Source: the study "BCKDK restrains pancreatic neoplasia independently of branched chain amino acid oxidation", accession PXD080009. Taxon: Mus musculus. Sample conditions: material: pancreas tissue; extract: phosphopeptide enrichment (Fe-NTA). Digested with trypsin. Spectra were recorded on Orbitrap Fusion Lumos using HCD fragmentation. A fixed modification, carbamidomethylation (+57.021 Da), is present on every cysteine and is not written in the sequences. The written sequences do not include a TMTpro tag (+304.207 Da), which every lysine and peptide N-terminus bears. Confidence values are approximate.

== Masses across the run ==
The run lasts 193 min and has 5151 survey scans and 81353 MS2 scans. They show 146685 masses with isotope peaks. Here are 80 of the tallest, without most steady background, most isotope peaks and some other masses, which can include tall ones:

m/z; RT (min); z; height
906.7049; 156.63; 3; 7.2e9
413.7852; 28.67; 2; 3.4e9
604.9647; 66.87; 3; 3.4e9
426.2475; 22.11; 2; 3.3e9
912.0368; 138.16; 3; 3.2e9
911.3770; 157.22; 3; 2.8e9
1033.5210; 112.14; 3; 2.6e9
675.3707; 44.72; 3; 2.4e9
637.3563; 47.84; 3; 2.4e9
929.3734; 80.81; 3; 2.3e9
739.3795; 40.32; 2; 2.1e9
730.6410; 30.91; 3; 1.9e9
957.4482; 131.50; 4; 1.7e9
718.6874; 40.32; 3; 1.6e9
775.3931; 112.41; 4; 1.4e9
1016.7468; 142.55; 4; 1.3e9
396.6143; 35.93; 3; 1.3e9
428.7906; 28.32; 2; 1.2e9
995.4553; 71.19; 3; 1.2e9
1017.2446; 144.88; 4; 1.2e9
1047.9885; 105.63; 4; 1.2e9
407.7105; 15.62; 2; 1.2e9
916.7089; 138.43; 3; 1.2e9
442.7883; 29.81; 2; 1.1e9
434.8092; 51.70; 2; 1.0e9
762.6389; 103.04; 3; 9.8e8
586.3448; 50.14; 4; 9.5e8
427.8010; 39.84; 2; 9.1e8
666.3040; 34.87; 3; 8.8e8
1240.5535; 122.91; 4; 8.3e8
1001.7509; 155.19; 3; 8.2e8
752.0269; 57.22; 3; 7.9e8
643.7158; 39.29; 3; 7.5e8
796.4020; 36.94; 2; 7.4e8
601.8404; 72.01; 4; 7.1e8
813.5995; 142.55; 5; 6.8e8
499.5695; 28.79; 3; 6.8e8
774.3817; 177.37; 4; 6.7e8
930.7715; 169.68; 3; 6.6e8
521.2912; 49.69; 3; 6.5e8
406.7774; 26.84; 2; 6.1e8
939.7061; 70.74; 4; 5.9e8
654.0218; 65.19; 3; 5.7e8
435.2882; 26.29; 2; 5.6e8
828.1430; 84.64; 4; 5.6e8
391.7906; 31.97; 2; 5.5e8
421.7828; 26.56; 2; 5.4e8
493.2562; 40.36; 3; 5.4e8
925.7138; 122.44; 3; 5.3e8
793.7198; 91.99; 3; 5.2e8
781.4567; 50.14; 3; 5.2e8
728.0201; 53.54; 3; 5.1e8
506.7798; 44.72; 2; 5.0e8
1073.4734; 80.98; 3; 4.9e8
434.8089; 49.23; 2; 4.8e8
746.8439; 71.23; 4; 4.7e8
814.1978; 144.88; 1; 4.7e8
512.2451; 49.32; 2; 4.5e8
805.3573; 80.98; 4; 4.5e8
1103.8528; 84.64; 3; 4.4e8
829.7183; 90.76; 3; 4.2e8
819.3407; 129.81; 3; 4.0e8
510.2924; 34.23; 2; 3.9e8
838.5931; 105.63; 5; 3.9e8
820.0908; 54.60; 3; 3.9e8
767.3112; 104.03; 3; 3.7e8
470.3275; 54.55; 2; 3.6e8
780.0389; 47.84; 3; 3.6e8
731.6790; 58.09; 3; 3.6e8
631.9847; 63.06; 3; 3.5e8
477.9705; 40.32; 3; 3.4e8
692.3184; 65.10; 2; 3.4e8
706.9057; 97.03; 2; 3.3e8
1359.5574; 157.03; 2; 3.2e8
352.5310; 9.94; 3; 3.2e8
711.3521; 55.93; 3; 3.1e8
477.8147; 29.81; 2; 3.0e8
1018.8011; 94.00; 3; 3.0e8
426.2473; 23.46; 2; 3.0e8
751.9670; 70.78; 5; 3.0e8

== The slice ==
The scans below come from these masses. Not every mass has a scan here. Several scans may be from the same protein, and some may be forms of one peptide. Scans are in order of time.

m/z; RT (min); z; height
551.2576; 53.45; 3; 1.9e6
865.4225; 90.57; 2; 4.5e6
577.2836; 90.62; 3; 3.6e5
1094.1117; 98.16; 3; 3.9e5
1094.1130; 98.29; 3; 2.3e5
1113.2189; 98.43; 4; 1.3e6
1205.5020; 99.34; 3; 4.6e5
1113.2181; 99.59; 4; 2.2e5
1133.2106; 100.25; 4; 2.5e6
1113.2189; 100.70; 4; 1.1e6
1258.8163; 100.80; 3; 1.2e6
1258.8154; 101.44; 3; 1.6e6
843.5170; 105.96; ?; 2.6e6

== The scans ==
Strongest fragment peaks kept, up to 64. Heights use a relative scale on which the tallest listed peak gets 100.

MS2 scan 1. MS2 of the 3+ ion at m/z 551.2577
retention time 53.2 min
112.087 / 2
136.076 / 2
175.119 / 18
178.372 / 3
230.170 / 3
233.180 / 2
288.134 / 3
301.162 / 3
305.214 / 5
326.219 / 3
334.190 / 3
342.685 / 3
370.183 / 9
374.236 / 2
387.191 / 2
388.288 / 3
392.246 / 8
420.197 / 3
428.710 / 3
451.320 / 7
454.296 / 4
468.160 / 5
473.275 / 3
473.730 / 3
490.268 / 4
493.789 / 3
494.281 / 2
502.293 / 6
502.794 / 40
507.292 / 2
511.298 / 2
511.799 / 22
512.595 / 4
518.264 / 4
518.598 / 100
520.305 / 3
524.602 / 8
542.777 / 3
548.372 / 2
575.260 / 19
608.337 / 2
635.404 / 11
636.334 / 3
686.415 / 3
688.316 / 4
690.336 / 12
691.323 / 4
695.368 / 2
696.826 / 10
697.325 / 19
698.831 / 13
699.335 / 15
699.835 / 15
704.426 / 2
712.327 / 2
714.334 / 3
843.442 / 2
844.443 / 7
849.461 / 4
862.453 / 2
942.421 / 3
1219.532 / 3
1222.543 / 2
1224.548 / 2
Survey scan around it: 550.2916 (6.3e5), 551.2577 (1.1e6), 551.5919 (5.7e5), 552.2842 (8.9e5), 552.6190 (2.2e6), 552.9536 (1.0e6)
Putative IDs:
- SFS[Phospho]SQRPGMDR	65%
Peak assignments: 112.09 -> immonium R-NH3 | 175.12 -> y1+ | 288.13 -> y5++ | 305.21 -> intact tag | 392.25 -> b1+ | 473.73 -> y8++ | 490.27 -> b6-H3PO4++ | 518.60 -> parent-H3PO4+++ | 575.26 -> y5+ | 608.34 -> b3-H3PO4+ | 690.34 -> b10-H3PO4++ | 695.37 -> b4-H3PO4+ | 714.33 -> y6-NH3+

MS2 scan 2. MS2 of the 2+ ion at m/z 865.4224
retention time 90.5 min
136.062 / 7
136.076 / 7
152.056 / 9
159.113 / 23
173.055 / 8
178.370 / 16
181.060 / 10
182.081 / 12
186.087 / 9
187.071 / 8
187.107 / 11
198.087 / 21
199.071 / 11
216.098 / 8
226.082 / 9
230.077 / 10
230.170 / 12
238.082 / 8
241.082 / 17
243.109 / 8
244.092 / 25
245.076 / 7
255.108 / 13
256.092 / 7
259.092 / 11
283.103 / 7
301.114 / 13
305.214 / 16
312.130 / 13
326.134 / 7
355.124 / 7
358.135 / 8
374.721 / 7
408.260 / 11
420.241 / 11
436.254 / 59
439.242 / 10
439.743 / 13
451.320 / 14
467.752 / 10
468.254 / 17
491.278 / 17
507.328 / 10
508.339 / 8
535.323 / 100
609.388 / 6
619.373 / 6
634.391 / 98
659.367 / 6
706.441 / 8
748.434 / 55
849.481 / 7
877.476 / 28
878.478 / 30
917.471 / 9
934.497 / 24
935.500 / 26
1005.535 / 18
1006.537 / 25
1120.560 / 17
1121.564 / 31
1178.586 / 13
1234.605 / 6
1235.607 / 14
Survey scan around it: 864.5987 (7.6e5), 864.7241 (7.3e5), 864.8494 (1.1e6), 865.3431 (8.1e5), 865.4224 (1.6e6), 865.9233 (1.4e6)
Putative IDs:
- MVVNEGADGGQSVY	99%
Peak assignments: 136.08 -> immonium Y | 159.11 -> int SV-CO | 173.06 -> int DG | 182.08 -> y1+ | 186.09 -> int GQ | 187.07 -> int EG | 187.11 -> int SV | 198.09 -> int QS-H2O | 216.10 -> int QS | 226.08 -> int NE-H2O | 230.08 -> int DGG | 243.11 -> int GGQ | 244.09 -> int NE | 283.10 -> int NEG-H2O | 301.11 -> int NEG | 305.21 -> intact tag | 358.14 -> int DGGQ | 408.26 -> a1+ | 436.25 -> b1+ | 507.33 -> a2+ | 535.32 -> b2+ | 634.39 -> b3+ | 748.43 -> b4+ | 849.48 -> a5+ | 877.48 -> b5+ | 878.48 -> b5+ isotope | 917.47 -> b6-NH3+ | 934.50 -> b6+ | 935.50 -> b6+ isotope | 1005.54 -> b7+ | 1120.56 -> b8+ | 1234.61 -> b10+

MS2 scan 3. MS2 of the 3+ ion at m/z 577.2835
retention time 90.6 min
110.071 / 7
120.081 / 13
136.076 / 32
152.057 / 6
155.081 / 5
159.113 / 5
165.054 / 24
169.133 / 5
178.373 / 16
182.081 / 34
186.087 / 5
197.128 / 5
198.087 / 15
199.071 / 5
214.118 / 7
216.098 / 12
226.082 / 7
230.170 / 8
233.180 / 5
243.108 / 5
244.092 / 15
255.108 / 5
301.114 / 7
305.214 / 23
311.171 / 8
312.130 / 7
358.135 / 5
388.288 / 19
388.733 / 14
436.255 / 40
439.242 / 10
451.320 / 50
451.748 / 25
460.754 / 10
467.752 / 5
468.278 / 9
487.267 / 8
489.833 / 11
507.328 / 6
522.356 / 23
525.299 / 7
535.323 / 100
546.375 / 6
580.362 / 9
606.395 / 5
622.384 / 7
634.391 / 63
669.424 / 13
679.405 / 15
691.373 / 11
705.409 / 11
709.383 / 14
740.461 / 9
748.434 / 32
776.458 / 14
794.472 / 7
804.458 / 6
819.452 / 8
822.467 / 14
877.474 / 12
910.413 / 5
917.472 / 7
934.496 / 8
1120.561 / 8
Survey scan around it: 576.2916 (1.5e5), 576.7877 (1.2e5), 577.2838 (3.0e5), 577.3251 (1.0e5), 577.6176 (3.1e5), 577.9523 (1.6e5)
Same neutral mass as scan 2, at another charge and at about the same time. Recurring here: scan 2's b1+, b2+, b3+, b4+, b5+, b6+, b8+ and y1+.
Putative IDs:
- MVVNEGADGGQSVY	99%
Peak assignments: 136.08 -> immonium Y | 182.08 -> y1+ | 243.11 -> int GGQ | 244.09 -> int GAD | 301.11 -> int NEG | 305.21 -> intact tag | 358.14 -> int DGGQ | 436.26 -> b1+ | 507.33 -> a2+ | 535.32 -> b2+ | 606.40 -> a3+ | 634.39 -> b3+ | 748.43 -> b4+ | 877.47 -> b5+ | 917.47 -> b6-NH3+ | 934.50 -> b6+ | 1120.56 -> b8+

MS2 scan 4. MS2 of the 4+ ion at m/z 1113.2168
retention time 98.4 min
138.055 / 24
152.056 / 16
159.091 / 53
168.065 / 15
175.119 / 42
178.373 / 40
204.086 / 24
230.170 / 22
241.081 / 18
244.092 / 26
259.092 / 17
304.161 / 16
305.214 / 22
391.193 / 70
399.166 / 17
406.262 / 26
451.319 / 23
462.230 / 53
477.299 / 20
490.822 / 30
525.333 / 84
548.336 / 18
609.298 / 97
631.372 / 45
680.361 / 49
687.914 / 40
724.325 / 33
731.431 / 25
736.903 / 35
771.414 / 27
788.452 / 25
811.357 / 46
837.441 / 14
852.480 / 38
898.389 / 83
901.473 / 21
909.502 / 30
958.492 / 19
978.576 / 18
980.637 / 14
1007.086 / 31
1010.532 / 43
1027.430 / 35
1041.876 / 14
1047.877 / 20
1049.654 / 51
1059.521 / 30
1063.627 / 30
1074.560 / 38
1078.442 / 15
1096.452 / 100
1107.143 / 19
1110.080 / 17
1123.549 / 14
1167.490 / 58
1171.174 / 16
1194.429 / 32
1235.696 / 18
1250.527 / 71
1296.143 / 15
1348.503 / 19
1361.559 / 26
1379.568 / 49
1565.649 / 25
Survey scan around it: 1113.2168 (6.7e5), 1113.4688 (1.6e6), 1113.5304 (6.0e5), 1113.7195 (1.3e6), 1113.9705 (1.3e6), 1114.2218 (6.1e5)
Putative IDs:
- TAAKS[Phospho]PDLSNQNSDQANEEWET[Phospho]AS[Phospho]ESSDFASER	99%
Peak assignments: 159.09 -> immonium W | 175.12 -> y1+ | 241.08 -> int EE-H2O | 244.09 -> int DQ | 259.09 -> int EE | 304.16 -> y2+ | 305.21 -> intact tag | 391.19 -> y3+ | 406.26 -> b1+ | 462.23 -> y4+ | 477.30 -> b2+ | 490.82 -> b4++ | 525.33 -> b5-H3PO4++ | 548.34 -> b3+ | 609.30 -> y5+ | 631.37 -> b7-H3PO4++ | 680.36 -> b7++ | 687.91 -> b8-H3PO4++ | 724.33 -> y6+ | 731.43 -> b9-H3PO4++ | 736.90 -> b8++ | 771.41 -> b9-H2O++ | 788.45 -> b10-H3PO4++ | 811.36 -> y7+ | 837.44 -> b10++ | 852.48 -> b11-H3PO4++ | 898.39 -> y8+ | 901.47 -> b11++ | 909.50 -> b12-H3PO4++ | 958.49 -> b12++ | 980.64 -> b4+ | 1010.53 -> b14-H3PO4++ | 1027.43 -> y9+ | 1049.65 -> b5-H3PO4+ | 1059.52 -> b14++ | 1074.56 -> b15-H3PO4++ | 1096.45 -> y10-H3PO4+ | 1110.08 -> b16-H3PO4++ | 1123.55 -> b15++ | 1167.49 -> y11-H3PO4+ | 1194.43 -> y10+ | 1296.14 -> b19-H3PO4++ | 1348.50 -> y12-H3PO4+

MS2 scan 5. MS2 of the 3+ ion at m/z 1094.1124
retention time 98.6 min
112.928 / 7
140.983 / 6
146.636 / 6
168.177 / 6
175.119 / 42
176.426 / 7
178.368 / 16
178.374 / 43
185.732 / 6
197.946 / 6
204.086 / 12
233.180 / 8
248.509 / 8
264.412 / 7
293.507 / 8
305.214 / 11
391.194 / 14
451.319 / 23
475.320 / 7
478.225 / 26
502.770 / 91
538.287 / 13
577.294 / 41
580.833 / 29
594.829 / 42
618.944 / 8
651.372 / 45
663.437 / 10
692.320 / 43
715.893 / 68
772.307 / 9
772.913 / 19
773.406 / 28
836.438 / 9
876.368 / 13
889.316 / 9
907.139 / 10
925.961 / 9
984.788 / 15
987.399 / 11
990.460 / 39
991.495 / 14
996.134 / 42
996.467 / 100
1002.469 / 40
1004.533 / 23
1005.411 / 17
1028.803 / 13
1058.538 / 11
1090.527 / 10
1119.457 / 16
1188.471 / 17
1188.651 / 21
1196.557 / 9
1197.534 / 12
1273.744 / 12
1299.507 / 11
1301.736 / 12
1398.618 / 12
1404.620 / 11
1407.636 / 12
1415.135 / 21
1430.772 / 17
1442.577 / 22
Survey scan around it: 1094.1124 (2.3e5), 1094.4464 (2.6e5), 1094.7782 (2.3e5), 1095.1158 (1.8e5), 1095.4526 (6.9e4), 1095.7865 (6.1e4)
Putative IDs:
- GIREEDALLENGS[Phospho]QS[Phospho]NES[Phospho]DDVSTDR	95%
Peak assignments: 175.12 -> y1+ | 305.21 -> intact tag | 391.19 -> y3+ | 475.32 -> b2+ | 478.23 -> y4+ | 502.77 -> b6++ | 538.29 -> b7++ | 577.29 -> y5+ | 594.83 -> b8++ | 651.37 -> b9++ | 692.32 -> y6+ | 715.89 -> b10++ | 772.91 -> b11++ | 876.37 -> y8-H3PO4+ | 1004.53 -> b6+ | 1005.41 -> y9-H3PO4+ | 1058.54 -> b7-NH3+ | 1119.46 -> y10-H3PO4+ | 1188.65 -> b8+ | 1273.74 -> a9+ | 1301.74 -> b9+ | 1430.77 -> b10+

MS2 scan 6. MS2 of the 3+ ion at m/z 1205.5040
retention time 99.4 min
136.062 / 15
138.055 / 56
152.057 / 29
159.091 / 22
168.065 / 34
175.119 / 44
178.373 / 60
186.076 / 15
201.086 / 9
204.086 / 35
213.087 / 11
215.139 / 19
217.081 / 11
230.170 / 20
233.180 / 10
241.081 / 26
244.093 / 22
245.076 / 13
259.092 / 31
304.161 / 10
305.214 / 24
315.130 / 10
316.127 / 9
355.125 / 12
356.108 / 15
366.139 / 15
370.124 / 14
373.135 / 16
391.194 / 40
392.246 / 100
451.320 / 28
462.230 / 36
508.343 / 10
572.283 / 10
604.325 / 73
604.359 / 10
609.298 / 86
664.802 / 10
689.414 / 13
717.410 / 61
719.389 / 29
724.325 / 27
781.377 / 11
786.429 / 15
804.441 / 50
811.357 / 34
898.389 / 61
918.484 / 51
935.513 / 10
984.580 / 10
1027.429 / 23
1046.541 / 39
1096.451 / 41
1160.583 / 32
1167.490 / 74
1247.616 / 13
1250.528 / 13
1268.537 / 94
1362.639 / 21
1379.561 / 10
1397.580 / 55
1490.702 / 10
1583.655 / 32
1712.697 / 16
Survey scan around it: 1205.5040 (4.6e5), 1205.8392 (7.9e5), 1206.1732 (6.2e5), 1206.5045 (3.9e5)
Compared with scan 4, this peptide measures about 835.35 Da lighter. Recurring here: scan 4's y2+, y3+, y4+, y5+, y6+, y7+, y8+ and y9+.
Putative IDs:
- SPDLSNQNSDQANEEWETAS[Phospho]ESSDFASER	99%
Peak assignments: 159.09 -> immonium W | 175.12 -> y1+ | 213.09 -> int PD | 217.08 -> int ES | 241.08 -> int EE-H2O | 244.09 -> int DQ | 259.09 -> int EE | 304.16 -> y2+ | 305.21 -> intact tag | 315.13 -> int DQA | 316.13 -> int EW | 355.13 -> int NEE-H2O | 373.14 -> int NEE | 391.19 -> y3+ | 392.25 -> b1+ | 462.23 -> y4+ | 604.33 -> b3+ | 609.30 -> y5+ | 689.41 -> a4+ | 717.41 -> b4+ | 724.33 -> y6+ | 786.43 -> b5-H2O+ | 804.44 -> b5+ | 811.36 -> y7+ | 898.39 -> y8+ | 918.48 -> b6+ | 1027.43 -> y9+ | 1046.54 -> b7+ | 1096.45 -> y10-H3PO4+ | 1160.58 -> b8+ | 1167.49 -> y11-H3PO4+ | 1247.62 -> b9+ | 1268.54 -> y12-H3PO4+ | 1362.64 -> b10+ | 1397.58 -> y13-H3PO4+ | 1490.70 -> b11+ | 1583.66 -> y14-H3PO4+ | 1712.70 -> y15-H3PO4+

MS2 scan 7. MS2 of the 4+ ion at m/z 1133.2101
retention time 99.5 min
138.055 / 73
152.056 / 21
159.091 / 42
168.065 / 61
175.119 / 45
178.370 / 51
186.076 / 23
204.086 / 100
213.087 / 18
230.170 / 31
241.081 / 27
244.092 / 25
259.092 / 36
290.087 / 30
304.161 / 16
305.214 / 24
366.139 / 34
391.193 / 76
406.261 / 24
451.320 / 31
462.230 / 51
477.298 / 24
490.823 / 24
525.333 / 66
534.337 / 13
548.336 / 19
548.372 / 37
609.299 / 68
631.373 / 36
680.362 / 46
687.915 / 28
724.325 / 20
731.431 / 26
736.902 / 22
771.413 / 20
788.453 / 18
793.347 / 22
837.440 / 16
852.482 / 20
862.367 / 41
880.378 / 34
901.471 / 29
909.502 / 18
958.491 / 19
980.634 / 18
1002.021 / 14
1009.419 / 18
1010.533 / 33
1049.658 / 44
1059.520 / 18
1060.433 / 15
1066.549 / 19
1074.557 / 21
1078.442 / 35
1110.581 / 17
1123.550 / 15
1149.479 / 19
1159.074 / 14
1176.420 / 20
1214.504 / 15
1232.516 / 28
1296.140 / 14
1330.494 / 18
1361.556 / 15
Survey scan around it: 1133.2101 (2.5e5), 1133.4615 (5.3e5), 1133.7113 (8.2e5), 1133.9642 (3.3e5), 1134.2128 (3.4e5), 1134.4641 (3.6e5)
Relative to scan 4, the neutral mass is about 79.97 Da heavier. The peaks in common include scan 4's b14++, b15++, y1+, y2+, y3+, y4+, y5+ and y6+.
Putative IDs:
- TAAKS[Phospho]PDLSNQNSDQANEEWET[Phospho]AS[Phospho]ESS[Phospho]DFASER	85%
- TAAKS[Phospho]PDLSNQNSDQANEEWET[Phospho]AS[Phospho]ES[Phospho]SDFASER	10%
These differ only in where the modification sits.
Peak assignments (first sequence): 159.09 -> immonium W | 175.12 -> y1+ | 213.09 -> int PD | 241.08 -> int EE-H2O | 244.09 -> int DQ | 259.09 -> int EE | 304.16 -> y2+ | 305.21 -> intact tag | 391.19 -> y3+ | 406.26 -> b1+ | 462.23 -> y4+ | 477.30 -> b2+ | 490.82 -> b4++ | 525.33 -> b5-H3PO4++ | 548.34 -> b3+ | 609.30 -> y5+ | 631.37 -> b7-H3PO4++ | 680.36 -> b7++ | 687.92 -> b8-H3PO4++ | 724.33 -> y6+ | 731.43 -> b9-H3PO4++ | 736.90 -> b8++ | 771.41 -> b9-H2O++ | 788.45 -> b10-H3PO4++ | 793.35 -> y7-H3PO4+ | 837.44 -> b10++ | 852.48 -> b11-H3PO4++ | 880.38 -> y8-H3PO4+ | 901.47 -> b11++ | 909.50 -> b12-H3PO4++ | 958.49 -> b12++ | 980.63 -> b4+ | 1009.42 -> y9-H3PO4+ | 1010.53 -> b14-H3PO4++ | 1049.66 -> b5-H3PO4+ | 1059.52 -> b14++ | 1074.56 -> b15-H3PO4++ | 1123.55 -> b15++ | 1159.07 -> b16++ | 1176.42 -> y10-H3PO4+ | 1296.14 -> b19-H3PO4++

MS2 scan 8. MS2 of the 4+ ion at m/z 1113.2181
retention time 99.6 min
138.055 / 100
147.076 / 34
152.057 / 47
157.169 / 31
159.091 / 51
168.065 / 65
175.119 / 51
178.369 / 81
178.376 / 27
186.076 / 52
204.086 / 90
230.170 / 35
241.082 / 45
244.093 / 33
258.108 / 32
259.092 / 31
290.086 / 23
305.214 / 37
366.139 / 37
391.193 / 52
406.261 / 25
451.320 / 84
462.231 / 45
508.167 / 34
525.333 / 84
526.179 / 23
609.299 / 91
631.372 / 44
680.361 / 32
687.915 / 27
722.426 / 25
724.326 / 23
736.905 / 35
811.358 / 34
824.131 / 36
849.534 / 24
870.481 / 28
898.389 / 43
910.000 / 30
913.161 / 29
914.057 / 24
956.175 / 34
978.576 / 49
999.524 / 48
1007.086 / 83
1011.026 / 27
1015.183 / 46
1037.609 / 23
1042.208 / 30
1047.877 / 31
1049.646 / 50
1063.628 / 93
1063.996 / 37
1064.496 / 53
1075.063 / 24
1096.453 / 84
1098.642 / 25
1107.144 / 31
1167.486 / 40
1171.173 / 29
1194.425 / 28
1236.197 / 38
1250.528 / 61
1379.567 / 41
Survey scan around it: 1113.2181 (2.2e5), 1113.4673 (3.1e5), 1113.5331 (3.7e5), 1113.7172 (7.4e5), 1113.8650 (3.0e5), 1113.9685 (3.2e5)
Putative IDs:
- TAAKS[Phospho]PDLSNQNS[Phospho]DQANEEWETAS[Phospho]ESSDFASER	45%
- TAAKS[Phospho]PDLSNQNSDQANEEWET[Phospho]AS[Phospho]ESSDFASER	20%
- TAAKS[Phospho]PDLS[Phospho]NQNSDQANEEWETAS[Phospho]ESSDFASER	15%
These differ only in where the modification sits.
Peak assignments (first sequence): 159.09 -> immonium W | 175.12 -> y1+ | 305.21 -> intact tag | 391.19 -> y3+ | 406.26 -> b1+ | 462.23 -> y4+ | 525.33 -> b5-H3PO4++ | 609.30 -> y5+ | 631.37 -> b7-H3PO4++ | 680.36 -> b7++ | 687.92 -> b8-H3PO4++ | 724.33 -> y6+ | 736.91 -> b8++ | 811.36 -> y7+ | 898.39 -> y8+ | 1096.45 -> y10-H3PO4+ | 1167.49 -> y11-H3PO4+ | 1194.43 -> y10+

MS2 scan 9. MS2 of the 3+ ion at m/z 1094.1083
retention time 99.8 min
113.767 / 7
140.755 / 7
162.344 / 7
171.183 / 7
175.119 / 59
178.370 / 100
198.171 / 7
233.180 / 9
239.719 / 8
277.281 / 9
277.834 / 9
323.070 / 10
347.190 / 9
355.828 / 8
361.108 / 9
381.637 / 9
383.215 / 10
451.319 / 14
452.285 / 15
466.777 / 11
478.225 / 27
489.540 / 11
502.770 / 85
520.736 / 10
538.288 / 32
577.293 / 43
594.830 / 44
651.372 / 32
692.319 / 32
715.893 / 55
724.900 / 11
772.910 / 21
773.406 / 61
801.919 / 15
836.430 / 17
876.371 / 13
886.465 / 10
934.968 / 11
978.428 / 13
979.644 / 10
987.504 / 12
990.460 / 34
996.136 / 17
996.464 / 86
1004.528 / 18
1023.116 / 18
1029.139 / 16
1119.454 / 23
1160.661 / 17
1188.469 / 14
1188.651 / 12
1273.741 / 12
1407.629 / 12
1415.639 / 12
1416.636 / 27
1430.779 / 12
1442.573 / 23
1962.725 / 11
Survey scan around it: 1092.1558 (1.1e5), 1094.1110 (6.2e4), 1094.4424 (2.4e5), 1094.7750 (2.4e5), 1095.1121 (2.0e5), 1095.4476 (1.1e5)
Same precursor as scan 5. Shared peaks include that scan's b9++, b10+, b10++, b11++, y1+, y4+, y5+ and y6+.
Putative IDs:
- GIREEDALLENGS[Phospho]QS[Phospho]NES[Phospho]DDVSTDR	95%
Peak assignments: 175.12 -> y1+ | 478.23 -> y4+ | 502.77 -> b6++ | 538.29 -> b7++ | 577.29 -> y5+ | 594.83 -> b8++ | 651.37 -> b9++ | 692.32 -> y6+ | 715.89 -> b10++ | 772.91 -> b11++ | 876.37 -> y8-H3PO4+ | 987.50 -> b6-NH3+ | 1004.53 -> b6+ | 1119.45 -> y10-H3PO4+ | 1160.66 -> a8+ | 1188.65 -> b8+ | 1430.78 -> b10+

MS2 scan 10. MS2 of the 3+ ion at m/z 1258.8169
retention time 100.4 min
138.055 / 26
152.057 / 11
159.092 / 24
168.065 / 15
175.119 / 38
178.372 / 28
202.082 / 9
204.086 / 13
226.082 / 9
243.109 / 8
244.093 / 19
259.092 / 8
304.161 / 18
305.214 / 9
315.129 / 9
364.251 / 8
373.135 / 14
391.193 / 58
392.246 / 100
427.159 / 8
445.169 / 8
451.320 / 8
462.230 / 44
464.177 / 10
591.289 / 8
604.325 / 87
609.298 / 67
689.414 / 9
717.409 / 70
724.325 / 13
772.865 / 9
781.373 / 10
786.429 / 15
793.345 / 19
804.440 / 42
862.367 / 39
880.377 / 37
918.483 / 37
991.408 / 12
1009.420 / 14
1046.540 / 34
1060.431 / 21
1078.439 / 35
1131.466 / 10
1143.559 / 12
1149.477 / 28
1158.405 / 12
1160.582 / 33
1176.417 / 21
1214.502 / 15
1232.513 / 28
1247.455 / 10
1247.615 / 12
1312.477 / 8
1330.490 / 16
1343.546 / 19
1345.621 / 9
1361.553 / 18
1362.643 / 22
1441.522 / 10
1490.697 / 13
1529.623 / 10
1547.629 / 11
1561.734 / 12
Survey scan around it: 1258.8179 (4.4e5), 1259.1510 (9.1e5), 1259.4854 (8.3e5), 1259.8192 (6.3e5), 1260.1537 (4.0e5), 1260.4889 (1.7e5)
Against scan 6, this peptide measures about 159.94 Da heavier. Shared peaks include scan 6's b10+, b11+, y1+, y2+, y3+, y4+, y5+ and y6+.
Putative IDs:
- SPDLSNQNSDQANEEWET[Phospho]AS[Phospho]ESS[Phospho]DFASER	90%
Peak assignments: 159.09 -> immonium W | 175.12 -> y1+ | 202.08 -> int SN | 243.11 -> int NQ | 244.09 -> int DQ | 259.09 -> int EE | 304.16 -> y2+ | 305.21 -> intact tag | 315.13 -> int DQA | 364.25 -> a1+ | 373.14 -> int NEE | 391.19 -> y3+ | 392.25 -> b1+ | 427.16 -> int EEW-H2O | 445.17 -> int EEW | 462.23 -> y4+ | 591.29 -> y5-H2O+ | 604.33 -> b3+ | 609.30 -> y5+ | 689.41 -> a4+ | 717.41 -> b4+ | 724.33 -> y6+ | 786.43 -> b5-H2O+ | 793.35 -> y7-H3PO4+ | 804.44 -> b5+ | 880.38 -> y8-H3PO4+ | 918.48 -> b6+ | 1009.42 -> y9-H3PO4+ | 1046.54 -> b7+ | 1143.56 -> b8-NH3+ | 1160.58 -> b8+ | 1176.42 -> y10-H3PO4+ | 1247.46 -> y11-H3PO4+ | 1247.62 -> b9+ | 1345.62 -> b10-NH3+ | 1362.64 -> b10+ | 1490.70 -> b11+ | 1561.73 -> b12+

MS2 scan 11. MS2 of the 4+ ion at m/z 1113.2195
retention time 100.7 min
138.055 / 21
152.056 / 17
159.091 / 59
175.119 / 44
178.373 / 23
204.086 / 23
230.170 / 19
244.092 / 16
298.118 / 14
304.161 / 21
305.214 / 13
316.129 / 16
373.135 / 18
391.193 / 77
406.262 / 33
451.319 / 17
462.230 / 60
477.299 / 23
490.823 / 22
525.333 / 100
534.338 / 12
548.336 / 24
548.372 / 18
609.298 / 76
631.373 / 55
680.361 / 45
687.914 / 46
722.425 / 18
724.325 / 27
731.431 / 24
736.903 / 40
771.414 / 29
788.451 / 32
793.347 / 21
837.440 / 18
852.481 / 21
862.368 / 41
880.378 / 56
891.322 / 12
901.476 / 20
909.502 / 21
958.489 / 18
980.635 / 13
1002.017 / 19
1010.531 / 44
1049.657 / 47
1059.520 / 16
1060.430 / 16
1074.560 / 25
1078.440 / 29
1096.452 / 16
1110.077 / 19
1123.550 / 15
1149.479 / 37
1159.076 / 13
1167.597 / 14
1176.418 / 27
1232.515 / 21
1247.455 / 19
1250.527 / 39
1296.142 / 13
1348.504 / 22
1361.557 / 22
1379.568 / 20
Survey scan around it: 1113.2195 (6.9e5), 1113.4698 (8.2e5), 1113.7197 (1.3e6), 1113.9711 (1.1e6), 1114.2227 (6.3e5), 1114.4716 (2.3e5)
The same precursor as scan 4, but 2 min later. A modification may sit on another residue here, which would move the fragments between the two sites. Shared peaks include scan 4's b14++, b15++, y1+, y2+, y3+, y4+, y5+ and y6+.
Putative IDs:
- TAAKS[Phospho]PDLSNQNSDQANEEWETAS[Phospho]ESS[Phospho]DFASER	80%
- TAAKS[Phospho]PDLSNQNSDQANEEWET[Phospho]ASESS[Phospho]DFASER	10%
These differ only in where the modification sits.
Peak assignments (first sequence): 159.09 -> immonium W | 175.12 -> y1+ | 244.09 -> int DQ | 298.12 -> int EW-H2O | 304.16 -> y2+ | 305.21 -> intact tag | 316.13 -> int EW | 373.14 -> int NEE | 391.19 -> y3+ | 406.26 -> b1+ | 462.23 -> y4+ | 477.30 -> b2+ | 490.82 -> b4++ | 525.33 -> b5-H3PO4++ | 548.34 -> b3+ | 609.30 -> y5+ | 631.37 -> b7-H3PO4++ | 680.36 -> b7++ | 687.91 -> b8-H3PO4++ | 724.33 -> y6+ | 731.43 -> b9-H3PO4++ | 736.90 -> b8++ | 771.41 -> b9-H2O++ | 788.45 -> b10-H3PO4++ | 793.35 -> y7-H3PO4+ | 837.44 -> b10++ | 852.48 -> b11-H3PO4++ | 880.38 -> y8-H3PO4+ | 891.32 -> y7+ | 901.48 -> b11++ | 909.50 -> b12-H3PO4++ | 958.49 -> b12++ | 980.64 -> b4+ | 1010.53 -> b14-H3PO4++ | 1049.66 -> b5-H3PO4+ | 1059.52 -> b14++ | 1074.56 -> b15-H3PO4++ | 1110.08 -> b16-H3PO4++ | 1123.55 -> b15++ | 1159.08 -> b16++ | 1176.42 -> y10-H3PO4+ | 1247.46 -> y11-H3PO4+ | 1296.14 -> b19-H3PO4++ | 1348.50 -> y12-H3PO4+

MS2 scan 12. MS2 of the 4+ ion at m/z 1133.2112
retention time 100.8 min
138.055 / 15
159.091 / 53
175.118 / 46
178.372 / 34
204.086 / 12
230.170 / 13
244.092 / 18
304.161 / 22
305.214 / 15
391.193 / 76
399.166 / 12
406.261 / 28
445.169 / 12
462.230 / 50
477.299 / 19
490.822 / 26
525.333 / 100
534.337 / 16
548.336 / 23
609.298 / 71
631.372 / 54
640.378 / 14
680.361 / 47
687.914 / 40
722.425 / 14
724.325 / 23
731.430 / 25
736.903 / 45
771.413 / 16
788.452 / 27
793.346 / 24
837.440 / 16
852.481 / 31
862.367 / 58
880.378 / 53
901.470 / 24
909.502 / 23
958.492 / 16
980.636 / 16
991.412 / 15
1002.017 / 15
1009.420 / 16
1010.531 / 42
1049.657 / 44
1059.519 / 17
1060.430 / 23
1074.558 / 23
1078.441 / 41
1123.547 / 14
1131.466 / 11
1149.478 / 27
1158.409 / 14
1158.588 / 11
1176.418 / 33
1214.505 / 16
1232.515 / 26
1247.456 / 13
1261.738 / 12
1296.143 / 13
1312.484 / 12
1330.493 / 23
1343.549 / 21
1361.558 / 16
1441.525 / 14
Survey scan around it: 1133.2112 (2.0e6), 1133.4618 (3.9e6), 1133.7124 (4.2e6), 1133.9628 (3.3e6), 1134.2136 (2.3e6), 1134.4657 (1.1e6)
Same precursor as scan 7. Recurring here: scan 7's b14++, b15++, y1+, y2+, y3+, y4+, y5+ and y6+.
Putative IDs:
- TAAKS[Phospho]PDLSNQNSDQANEEWET[Phospho]AS[Phospho]ESS[Phospho]DFASER	90%
- TAAKS[Phospho]PDLSNQNSDQANEEWET[Phospho]AS[Phospho]ES[Phospho]SDFASER	5%
These differ only in where the modification sits.
Peak assignments (first sequence): 159.09 -> immonium W | 175.12 -> y1+ | 244.09 -> int DQ | 304.16 -> y2+ | 305.21 -> intact tag | 391.19 -> y3+ | 406.26 -> b1+ | 445.17 -> int EEW | 462.23 -> y4+ | 477.30 -> b2+ | 490.82 -> b4++ | 525.33 -> b5-H3PO4++ | 548.34 -> b3+ | 609.30 -> y5+ | 631.37 -> b7-H3PO4++ | 680.36 -> b7++ | 687.91 -> b8-H3PO4++ | 724.33 -> y6+ | 731.43 -> b9-H3PO4++ | 736.90 -> b8++ | 771.41 -> b9-H2O++ | 788.45 -> b10-H3PO4++ | 793.35 -> y7-H3PO4+ | 837.44 -> b10++ | 852.48 -> b11-H3PO4++ | 880.38 -> y8-H3PO4+ | 901.47 -> b11++ | 909.50 -> b12-H3PO4++ | 958.49 -> b12++ | 980.64 -> b4+ | 1009.42 -> y9-H3PO4+ | 1010.53 -> b14-H3PO4++ | 1049.66 -> b5-H3PO4+ | 1059.52 -> b14++ | 1074.56 -> b15-H3PO4++ | 1123.55 -> b15++ | 1176.42 -> y10-H3PO4+ | 1247.46 -> y11-H3PO4+ | 1261.74 -> b7-H3PO4+ | 1296.14 -> b19-H3PO4++

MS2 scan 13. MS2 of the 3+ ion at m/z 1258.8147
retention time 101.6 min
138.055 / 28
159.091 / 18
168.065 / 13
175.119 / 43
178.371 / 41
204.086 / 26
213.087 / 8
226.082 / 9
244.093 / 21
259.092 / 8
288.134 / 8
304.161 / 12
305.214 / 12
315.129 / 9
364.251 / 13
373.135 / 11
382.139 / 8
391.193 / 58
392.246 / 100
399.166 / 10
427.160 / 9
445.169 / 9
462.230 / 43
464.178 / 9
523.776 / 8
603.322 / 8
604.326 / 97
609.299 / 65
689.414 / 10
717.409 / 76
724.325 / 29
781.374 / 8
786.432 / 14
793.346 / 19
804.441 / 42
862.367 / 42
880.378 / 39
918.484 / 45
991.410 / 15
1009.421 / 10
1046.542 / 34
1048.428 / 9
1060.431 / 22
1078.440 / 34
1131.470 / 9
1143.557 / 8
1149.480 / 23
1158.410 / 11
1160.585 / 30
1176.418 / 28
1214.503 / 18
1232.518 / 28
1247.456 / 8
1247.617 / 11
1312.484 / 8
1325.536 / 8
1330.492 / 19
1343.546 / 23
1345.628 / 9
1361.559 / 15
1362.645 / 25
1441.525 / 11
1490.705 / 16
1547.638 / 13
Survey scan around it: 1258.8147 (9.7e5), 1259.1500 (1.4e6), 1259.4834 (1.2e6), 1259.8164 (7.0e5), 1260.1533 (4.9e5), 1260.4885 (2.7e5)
The same precursor as scan 10. The peaks in common include scan 10's b10+, b11+, y1+, y2+, y3+, y4+, y5+ and y6+.
Putative IDs:
- SPDLSNQNSDQANEEWET[Phospho]AS[Phospho]ESS[Phospho]DFASER	90%
Peak assignments: 159.09 -> immonium W | 175.12 -> y1+ | 213.09 -> int PD | 244.09 -> int DQ | 259.09 -> int EE | 304.16 -> y2+ | 305.21 -> intact tag | 315.13 -> int DQA | 364.25 -> a1+ | 373.14 -> int NEE | 391.19 -> y3+ | 392.25 -> b1+ | 427.16 -> int EEW-H2O | 445.17 -> int EEW | 462.23 -> y4+ | 604.33 -> b3+ | 609.30 -> y5+ | 689.41 -> a4+ | 717.41 -> b4+ | 724.33 -> y6+ | 786.43 -> b5-H2O+ | 793.35 -> y7-H3PO4+ | 804.44 -> b5+ | 880.38 -> y8-H3PO4+ | 918.48 -> b6+ | 1009.42 -> y9-H3PO4+ | 1046.54 -> b7+ | 1143.56 -> b8-NH3+ | 1160.59 -> b8+ | 1176.42 -> y10-H3PO4+ | 1247.46 -> y11-H3PO4+ | 1247.62 -> b9+ | 1345.63 -> b10-NH3+ | 1362.65 -> b10+ | 1490.71 -> b11+

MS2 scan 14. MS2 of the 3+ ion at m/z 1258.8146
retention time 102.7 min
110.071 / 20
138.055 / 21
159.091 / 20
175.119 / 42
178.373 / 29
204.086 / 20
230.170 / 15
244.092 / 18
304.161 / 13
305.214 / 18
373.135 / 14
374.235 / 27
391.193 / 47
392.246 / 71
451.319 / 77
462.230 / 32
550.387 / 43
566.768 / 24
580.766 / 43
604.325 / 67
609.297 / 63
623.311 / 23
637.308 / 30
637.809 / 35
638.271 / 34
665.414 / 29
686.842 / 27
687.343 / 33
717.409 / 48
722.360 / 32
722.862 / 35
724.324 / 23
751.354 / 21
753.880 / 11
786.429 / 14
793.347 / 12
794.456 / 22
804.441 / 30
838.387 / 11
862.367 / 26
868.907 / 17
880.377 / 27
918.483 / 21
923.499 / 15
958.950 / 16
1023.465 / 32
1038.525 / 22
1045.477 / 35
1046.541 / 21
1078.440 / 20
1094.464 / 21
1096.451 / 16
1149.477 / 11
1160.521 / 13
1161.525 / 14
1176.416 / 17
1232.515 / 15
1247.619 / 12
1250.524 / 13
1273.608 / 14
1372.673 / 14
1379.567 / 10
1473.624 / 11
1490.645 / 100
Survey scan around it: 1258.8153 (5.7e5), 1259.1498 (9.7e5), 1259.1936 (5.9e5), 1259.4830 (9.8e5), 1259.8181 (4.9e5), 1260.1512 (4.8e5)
The same precursor as scan 13. Shared peaks include that scan's b7+, b9+, y1+, y2+, y3+, y4+, y5+ and y6+.
Putative IDs:
- SPDLSNQNSDQANEEWET[Phospho]AS[Phospho]ESS[Phospho]DFASER	80%
- SPDLSNQNSDQANEEWET[Phospho]AS[Phospho]ES[Phospho]SDFASER	10%
These differ only in where the modification sits.
Peak assignments (first sequence): 159.09 -> immonium W | 175.12 -> y1+ | 304.16 -> y2+ | 305.21 -> intact tag | 373.14 -> int NEE | 391.19 -> y3+ | 392.25 -> b1+ | 462.23 -> y4+ | 604.33 -> b3+ | 609.30 -> y5+ | 717.41 -> b4+ | 724.32 -> y6+ | 786.43 -> b5-H2O+ | 793.35 -> y7-H3PO4+ | 804.44 -> b5+ | 880.38 -> y8-H3PO4+ | 918.48 -> b6+ | 1046.54 -> b7+ | 1176.42 -> y10-H3PO4+ | 1247.62 -> b9+

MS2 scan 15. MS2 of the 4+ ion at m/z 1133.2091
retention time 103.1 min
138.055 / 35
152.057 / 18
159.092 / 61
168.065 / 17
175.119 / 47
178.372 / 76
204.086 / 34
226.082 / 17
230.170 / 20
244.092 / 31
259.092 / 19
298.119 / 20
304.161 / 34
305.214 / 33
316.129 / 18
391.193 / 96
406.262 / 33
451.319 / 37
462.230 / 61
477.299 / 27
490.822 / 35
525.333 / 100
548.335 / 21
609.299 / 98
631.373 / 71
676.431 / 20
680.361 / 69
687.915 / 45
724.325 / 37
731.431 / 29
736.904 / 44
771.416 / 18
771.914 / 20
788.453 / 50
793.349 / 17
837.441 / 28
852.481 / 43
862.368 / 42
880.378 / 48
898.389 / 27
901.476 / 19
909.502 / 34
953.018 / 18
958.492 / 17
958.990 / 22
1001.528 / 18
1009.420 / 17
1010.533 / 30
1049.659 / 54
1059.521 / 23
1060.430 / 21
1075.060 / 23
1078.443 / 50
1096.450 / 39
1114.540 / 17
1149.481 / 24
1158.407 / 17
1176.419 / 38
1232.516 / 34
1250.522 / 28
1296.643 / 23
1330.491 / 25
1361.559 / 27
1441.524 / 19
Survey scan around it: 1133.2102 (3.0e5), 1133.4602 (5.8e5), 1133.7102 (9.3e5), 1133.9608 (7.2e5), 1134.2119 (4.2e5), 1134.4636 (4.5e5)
Same precursor as scan 7, but 4 min later. Shared peaks include scan 7's b12++, b14++, y1+, y2+, y3+, y4+, y5+ and y6+.
Putative IDs:
- TAAKS[Phospho]PDLSNQNSDQANEEWET[Phospho]AS[Phospho]ESS[Phospho]DFASER	90%
- TAAKS[Phospho]PDLSNQNSDQANEEWET[Phospho]AS[Phospho]ES[Phospho]SDFASER	10%
These differ only in where the modification sits.
Peak assignments (first sequence): 159.09 -> immonium W | 175.12 -> y1+ | 244.09 -> int DQ | 259.09 -> int EE | 298.12 -> int EW-H2O | 304.16 -> y2+ | 305.21 -> intact tag | 316.13 -> int EW | 391.19 -> y3+ | 406.26 -> b1+ | 462.23 -> y4+ | 477.30 -> b2+ | 490.82 -> b4++ | 525.33 -> b5-H3PO4++ | 548.34 -> b3+ | 609.30 -> y5+ | 631.37 -> b7-H3PO4++ | 680.36 -> b7++ | 687.92 -> b8-H3PO4++ | 724.33 -> y6+ | 731.43 -> b9-H3PO4++ | 736.90 -> b8++ | 771.42 -> b9-H2O++ | 771.91 -> b9-H2O++ isotope | 788.45 -> b10-H3PO4++ | 793.35 -> y7-H3PO4+ | 837.44 -> b10++ | 852.48 -> b11-H3PO4++ | 880.38 -> y8-H3PO4+ | 901.48 -> b11++ | 909.50 -> b12-H3PO4++ | 953.02 -> b13-H3PO4++ | 958.49 -> b12++ | 958.99 -> b12++ isotope | 1009.42 -> y9-H3PO4+ | 1010.53 -> b14-H3PO4++ | 1049.66 -> b5-H3PO4+ | 1059.52 -> b14++ | 1114.54 -> b15-H2O++ | 1176.42 -> y10-H3PO4+

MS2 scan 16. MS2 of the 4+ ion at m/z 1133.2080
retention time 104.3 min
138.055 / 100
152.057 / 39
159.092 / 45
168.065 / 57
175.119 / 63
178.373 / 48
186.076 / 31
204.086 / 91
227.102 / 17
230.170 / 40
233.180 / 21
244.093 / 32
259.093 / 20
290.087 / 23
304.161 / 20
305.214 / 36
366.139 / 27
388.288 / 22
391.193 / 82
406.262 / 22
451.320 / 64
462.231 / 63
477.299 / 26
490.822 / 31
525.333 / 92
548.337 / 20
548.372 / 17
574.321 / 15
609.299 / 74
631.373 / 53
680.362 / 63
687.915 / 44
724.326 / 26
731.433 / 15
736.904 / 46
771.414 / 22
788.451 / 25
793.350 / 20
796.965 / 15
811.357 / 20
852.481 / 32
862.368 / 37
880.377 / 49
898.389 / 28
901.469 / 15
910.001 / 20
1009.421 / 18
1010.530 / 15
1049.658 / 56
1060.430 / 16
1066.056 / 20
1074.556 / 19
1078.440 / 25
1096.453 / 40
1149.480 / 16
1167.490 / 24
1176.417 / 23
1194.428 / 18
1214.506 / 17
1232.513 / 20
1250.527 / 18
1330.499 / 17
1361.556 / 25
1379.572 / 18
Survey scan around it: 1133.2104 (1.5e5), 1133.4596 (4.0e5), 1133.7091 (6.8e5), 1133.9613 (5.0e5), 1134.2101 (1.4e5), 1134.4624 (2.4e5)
Putative IDs:
- TAAKS[Phospho]PDLSNQNS[Phospho]DQANEEWET[Phospho]ASES[Phospho]SDFASER	40%
- TAAKS[Phospho]PDLSNQNS[Phospho]DQANEEWET[Phospho]ASESS[Phospho]DFASER	40%
- TAAKS[Phospho]PDLSNQNS[Phospho]DQANEEWET[Phospho]AS[Phospho]ESSDFASER	5%
These differ only in where the modification sits.
Peak assignments (first sequence): 159.09 -> immonium W | 175.12 -> y1+ | 244.09 -> int DQ | 259.09 -> int EE | 304.16 -> y2+ | 305.21 -> intact tag | 391.19 -> y3+ | 406.26 -> b1+ | 462.23 -> y4+ | 477.30 -> b2+ | 490.82 -> b4++ | 525.33 -> b5-H3PO4++ | 548.34 -> b3+ | 574.32 -> b5++ | 609.30 -> y5+ | 631.37 -> b7-H3PO4++ | 680.36 -> b7++ | 687.92 -> b8-H3PO4++ | 724.33 -> y6+ | 731.43 -> b9-H3PO4++ | 736.90 -> b8++ | 771.41 -> b9-H2O++ | 788.45 -> b10-H3PO4++ | 793.35 -> y7-H2O+ | 811.36 -> y7+ | 852.48 -> b11-H3PO4++ | 880.38 -> y8-H3PO4+ | 901.47 -> b11++ | 1009.42 -> y9-H3PO4+ | 1049.66 -> b5-H3PO4+ | 1096.45 -> y10-H3PO4+ | 1167.49 -> y11-H3PO4+ | 1176.42 -> y10-H2O+ | 1194.43 -> y10+

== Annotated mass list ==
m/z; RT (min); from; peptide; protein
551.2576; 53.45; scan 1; SFS[Phospho]SQRPGMDR (uncertain); Prrc2a, if the peptide is right
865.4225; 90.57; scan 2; MVVNEGADGGQSVY; Hint1
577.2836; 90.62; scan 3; MVVNEGADGGQSVY; Hint1
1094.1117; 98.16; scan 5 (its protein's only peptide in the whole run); GIREEDALLENGS[Phospho]QS[Phospho]NES[Phospho]DDVSTDR; Slc41a1 (rests on one peptide)
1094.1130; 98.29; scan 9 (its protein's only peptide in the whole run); GIREEDALLENGS[Phospho]QS[Phospho]NES[Phospho]DDVSTDR; Slc41a1 (rests on one peptide)
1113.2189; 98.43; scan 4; TAAKS[Phospho]PDLSNQNSDQANEEWET[Phospho]AS[Phospho]ESSDFASER; Prrc2a
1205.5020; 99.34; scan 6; SPDLSNQNSDQANEEWETAS[Phospho]ESSDFASER; Prrc2a
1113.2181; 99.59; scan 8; TAAKS[Phospho]PDLSNQNS[Phospho]DQANEEWETAS[Phospho]ESSDFASER (only a guess); Prrc2a, if the peptide is right
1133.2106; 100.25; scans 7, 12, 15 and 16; TAAKS[Phospho]PDLSNQNSDQANEEWET[Phospho]AS[Phospho]ESS[Phospho]DFASER (site uncertain); Prrc2a
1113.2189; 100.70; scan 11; TAAKS[Phospho]PDLSNQNSDQANEEWETAS[Phospho]ESS[Phospho]DFASER (site uncertain); Prrc2a
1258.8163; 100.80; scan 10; SPDLSNQNSDQANEEWET[Phospho]AS[Phospho]ESS[Phospho]DFASER; Prrc2a
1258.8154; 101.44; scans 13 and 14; SPDLSNQNSDQANEEWET[Phospho]AS[Phospho]ESS[Phospho]DFASER; Prrc2a
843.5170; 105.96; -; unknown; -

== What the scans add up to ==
- Scans 4, 6, 7, 10, 11, 12, 13, 14, 15 and 16: 2 peptides of Protein PRRC2A (Prrc2a, Q7TSC1). These scans cover residues 1298-1330 of its 2158 residues. Scans 1 and 8 may belong here too.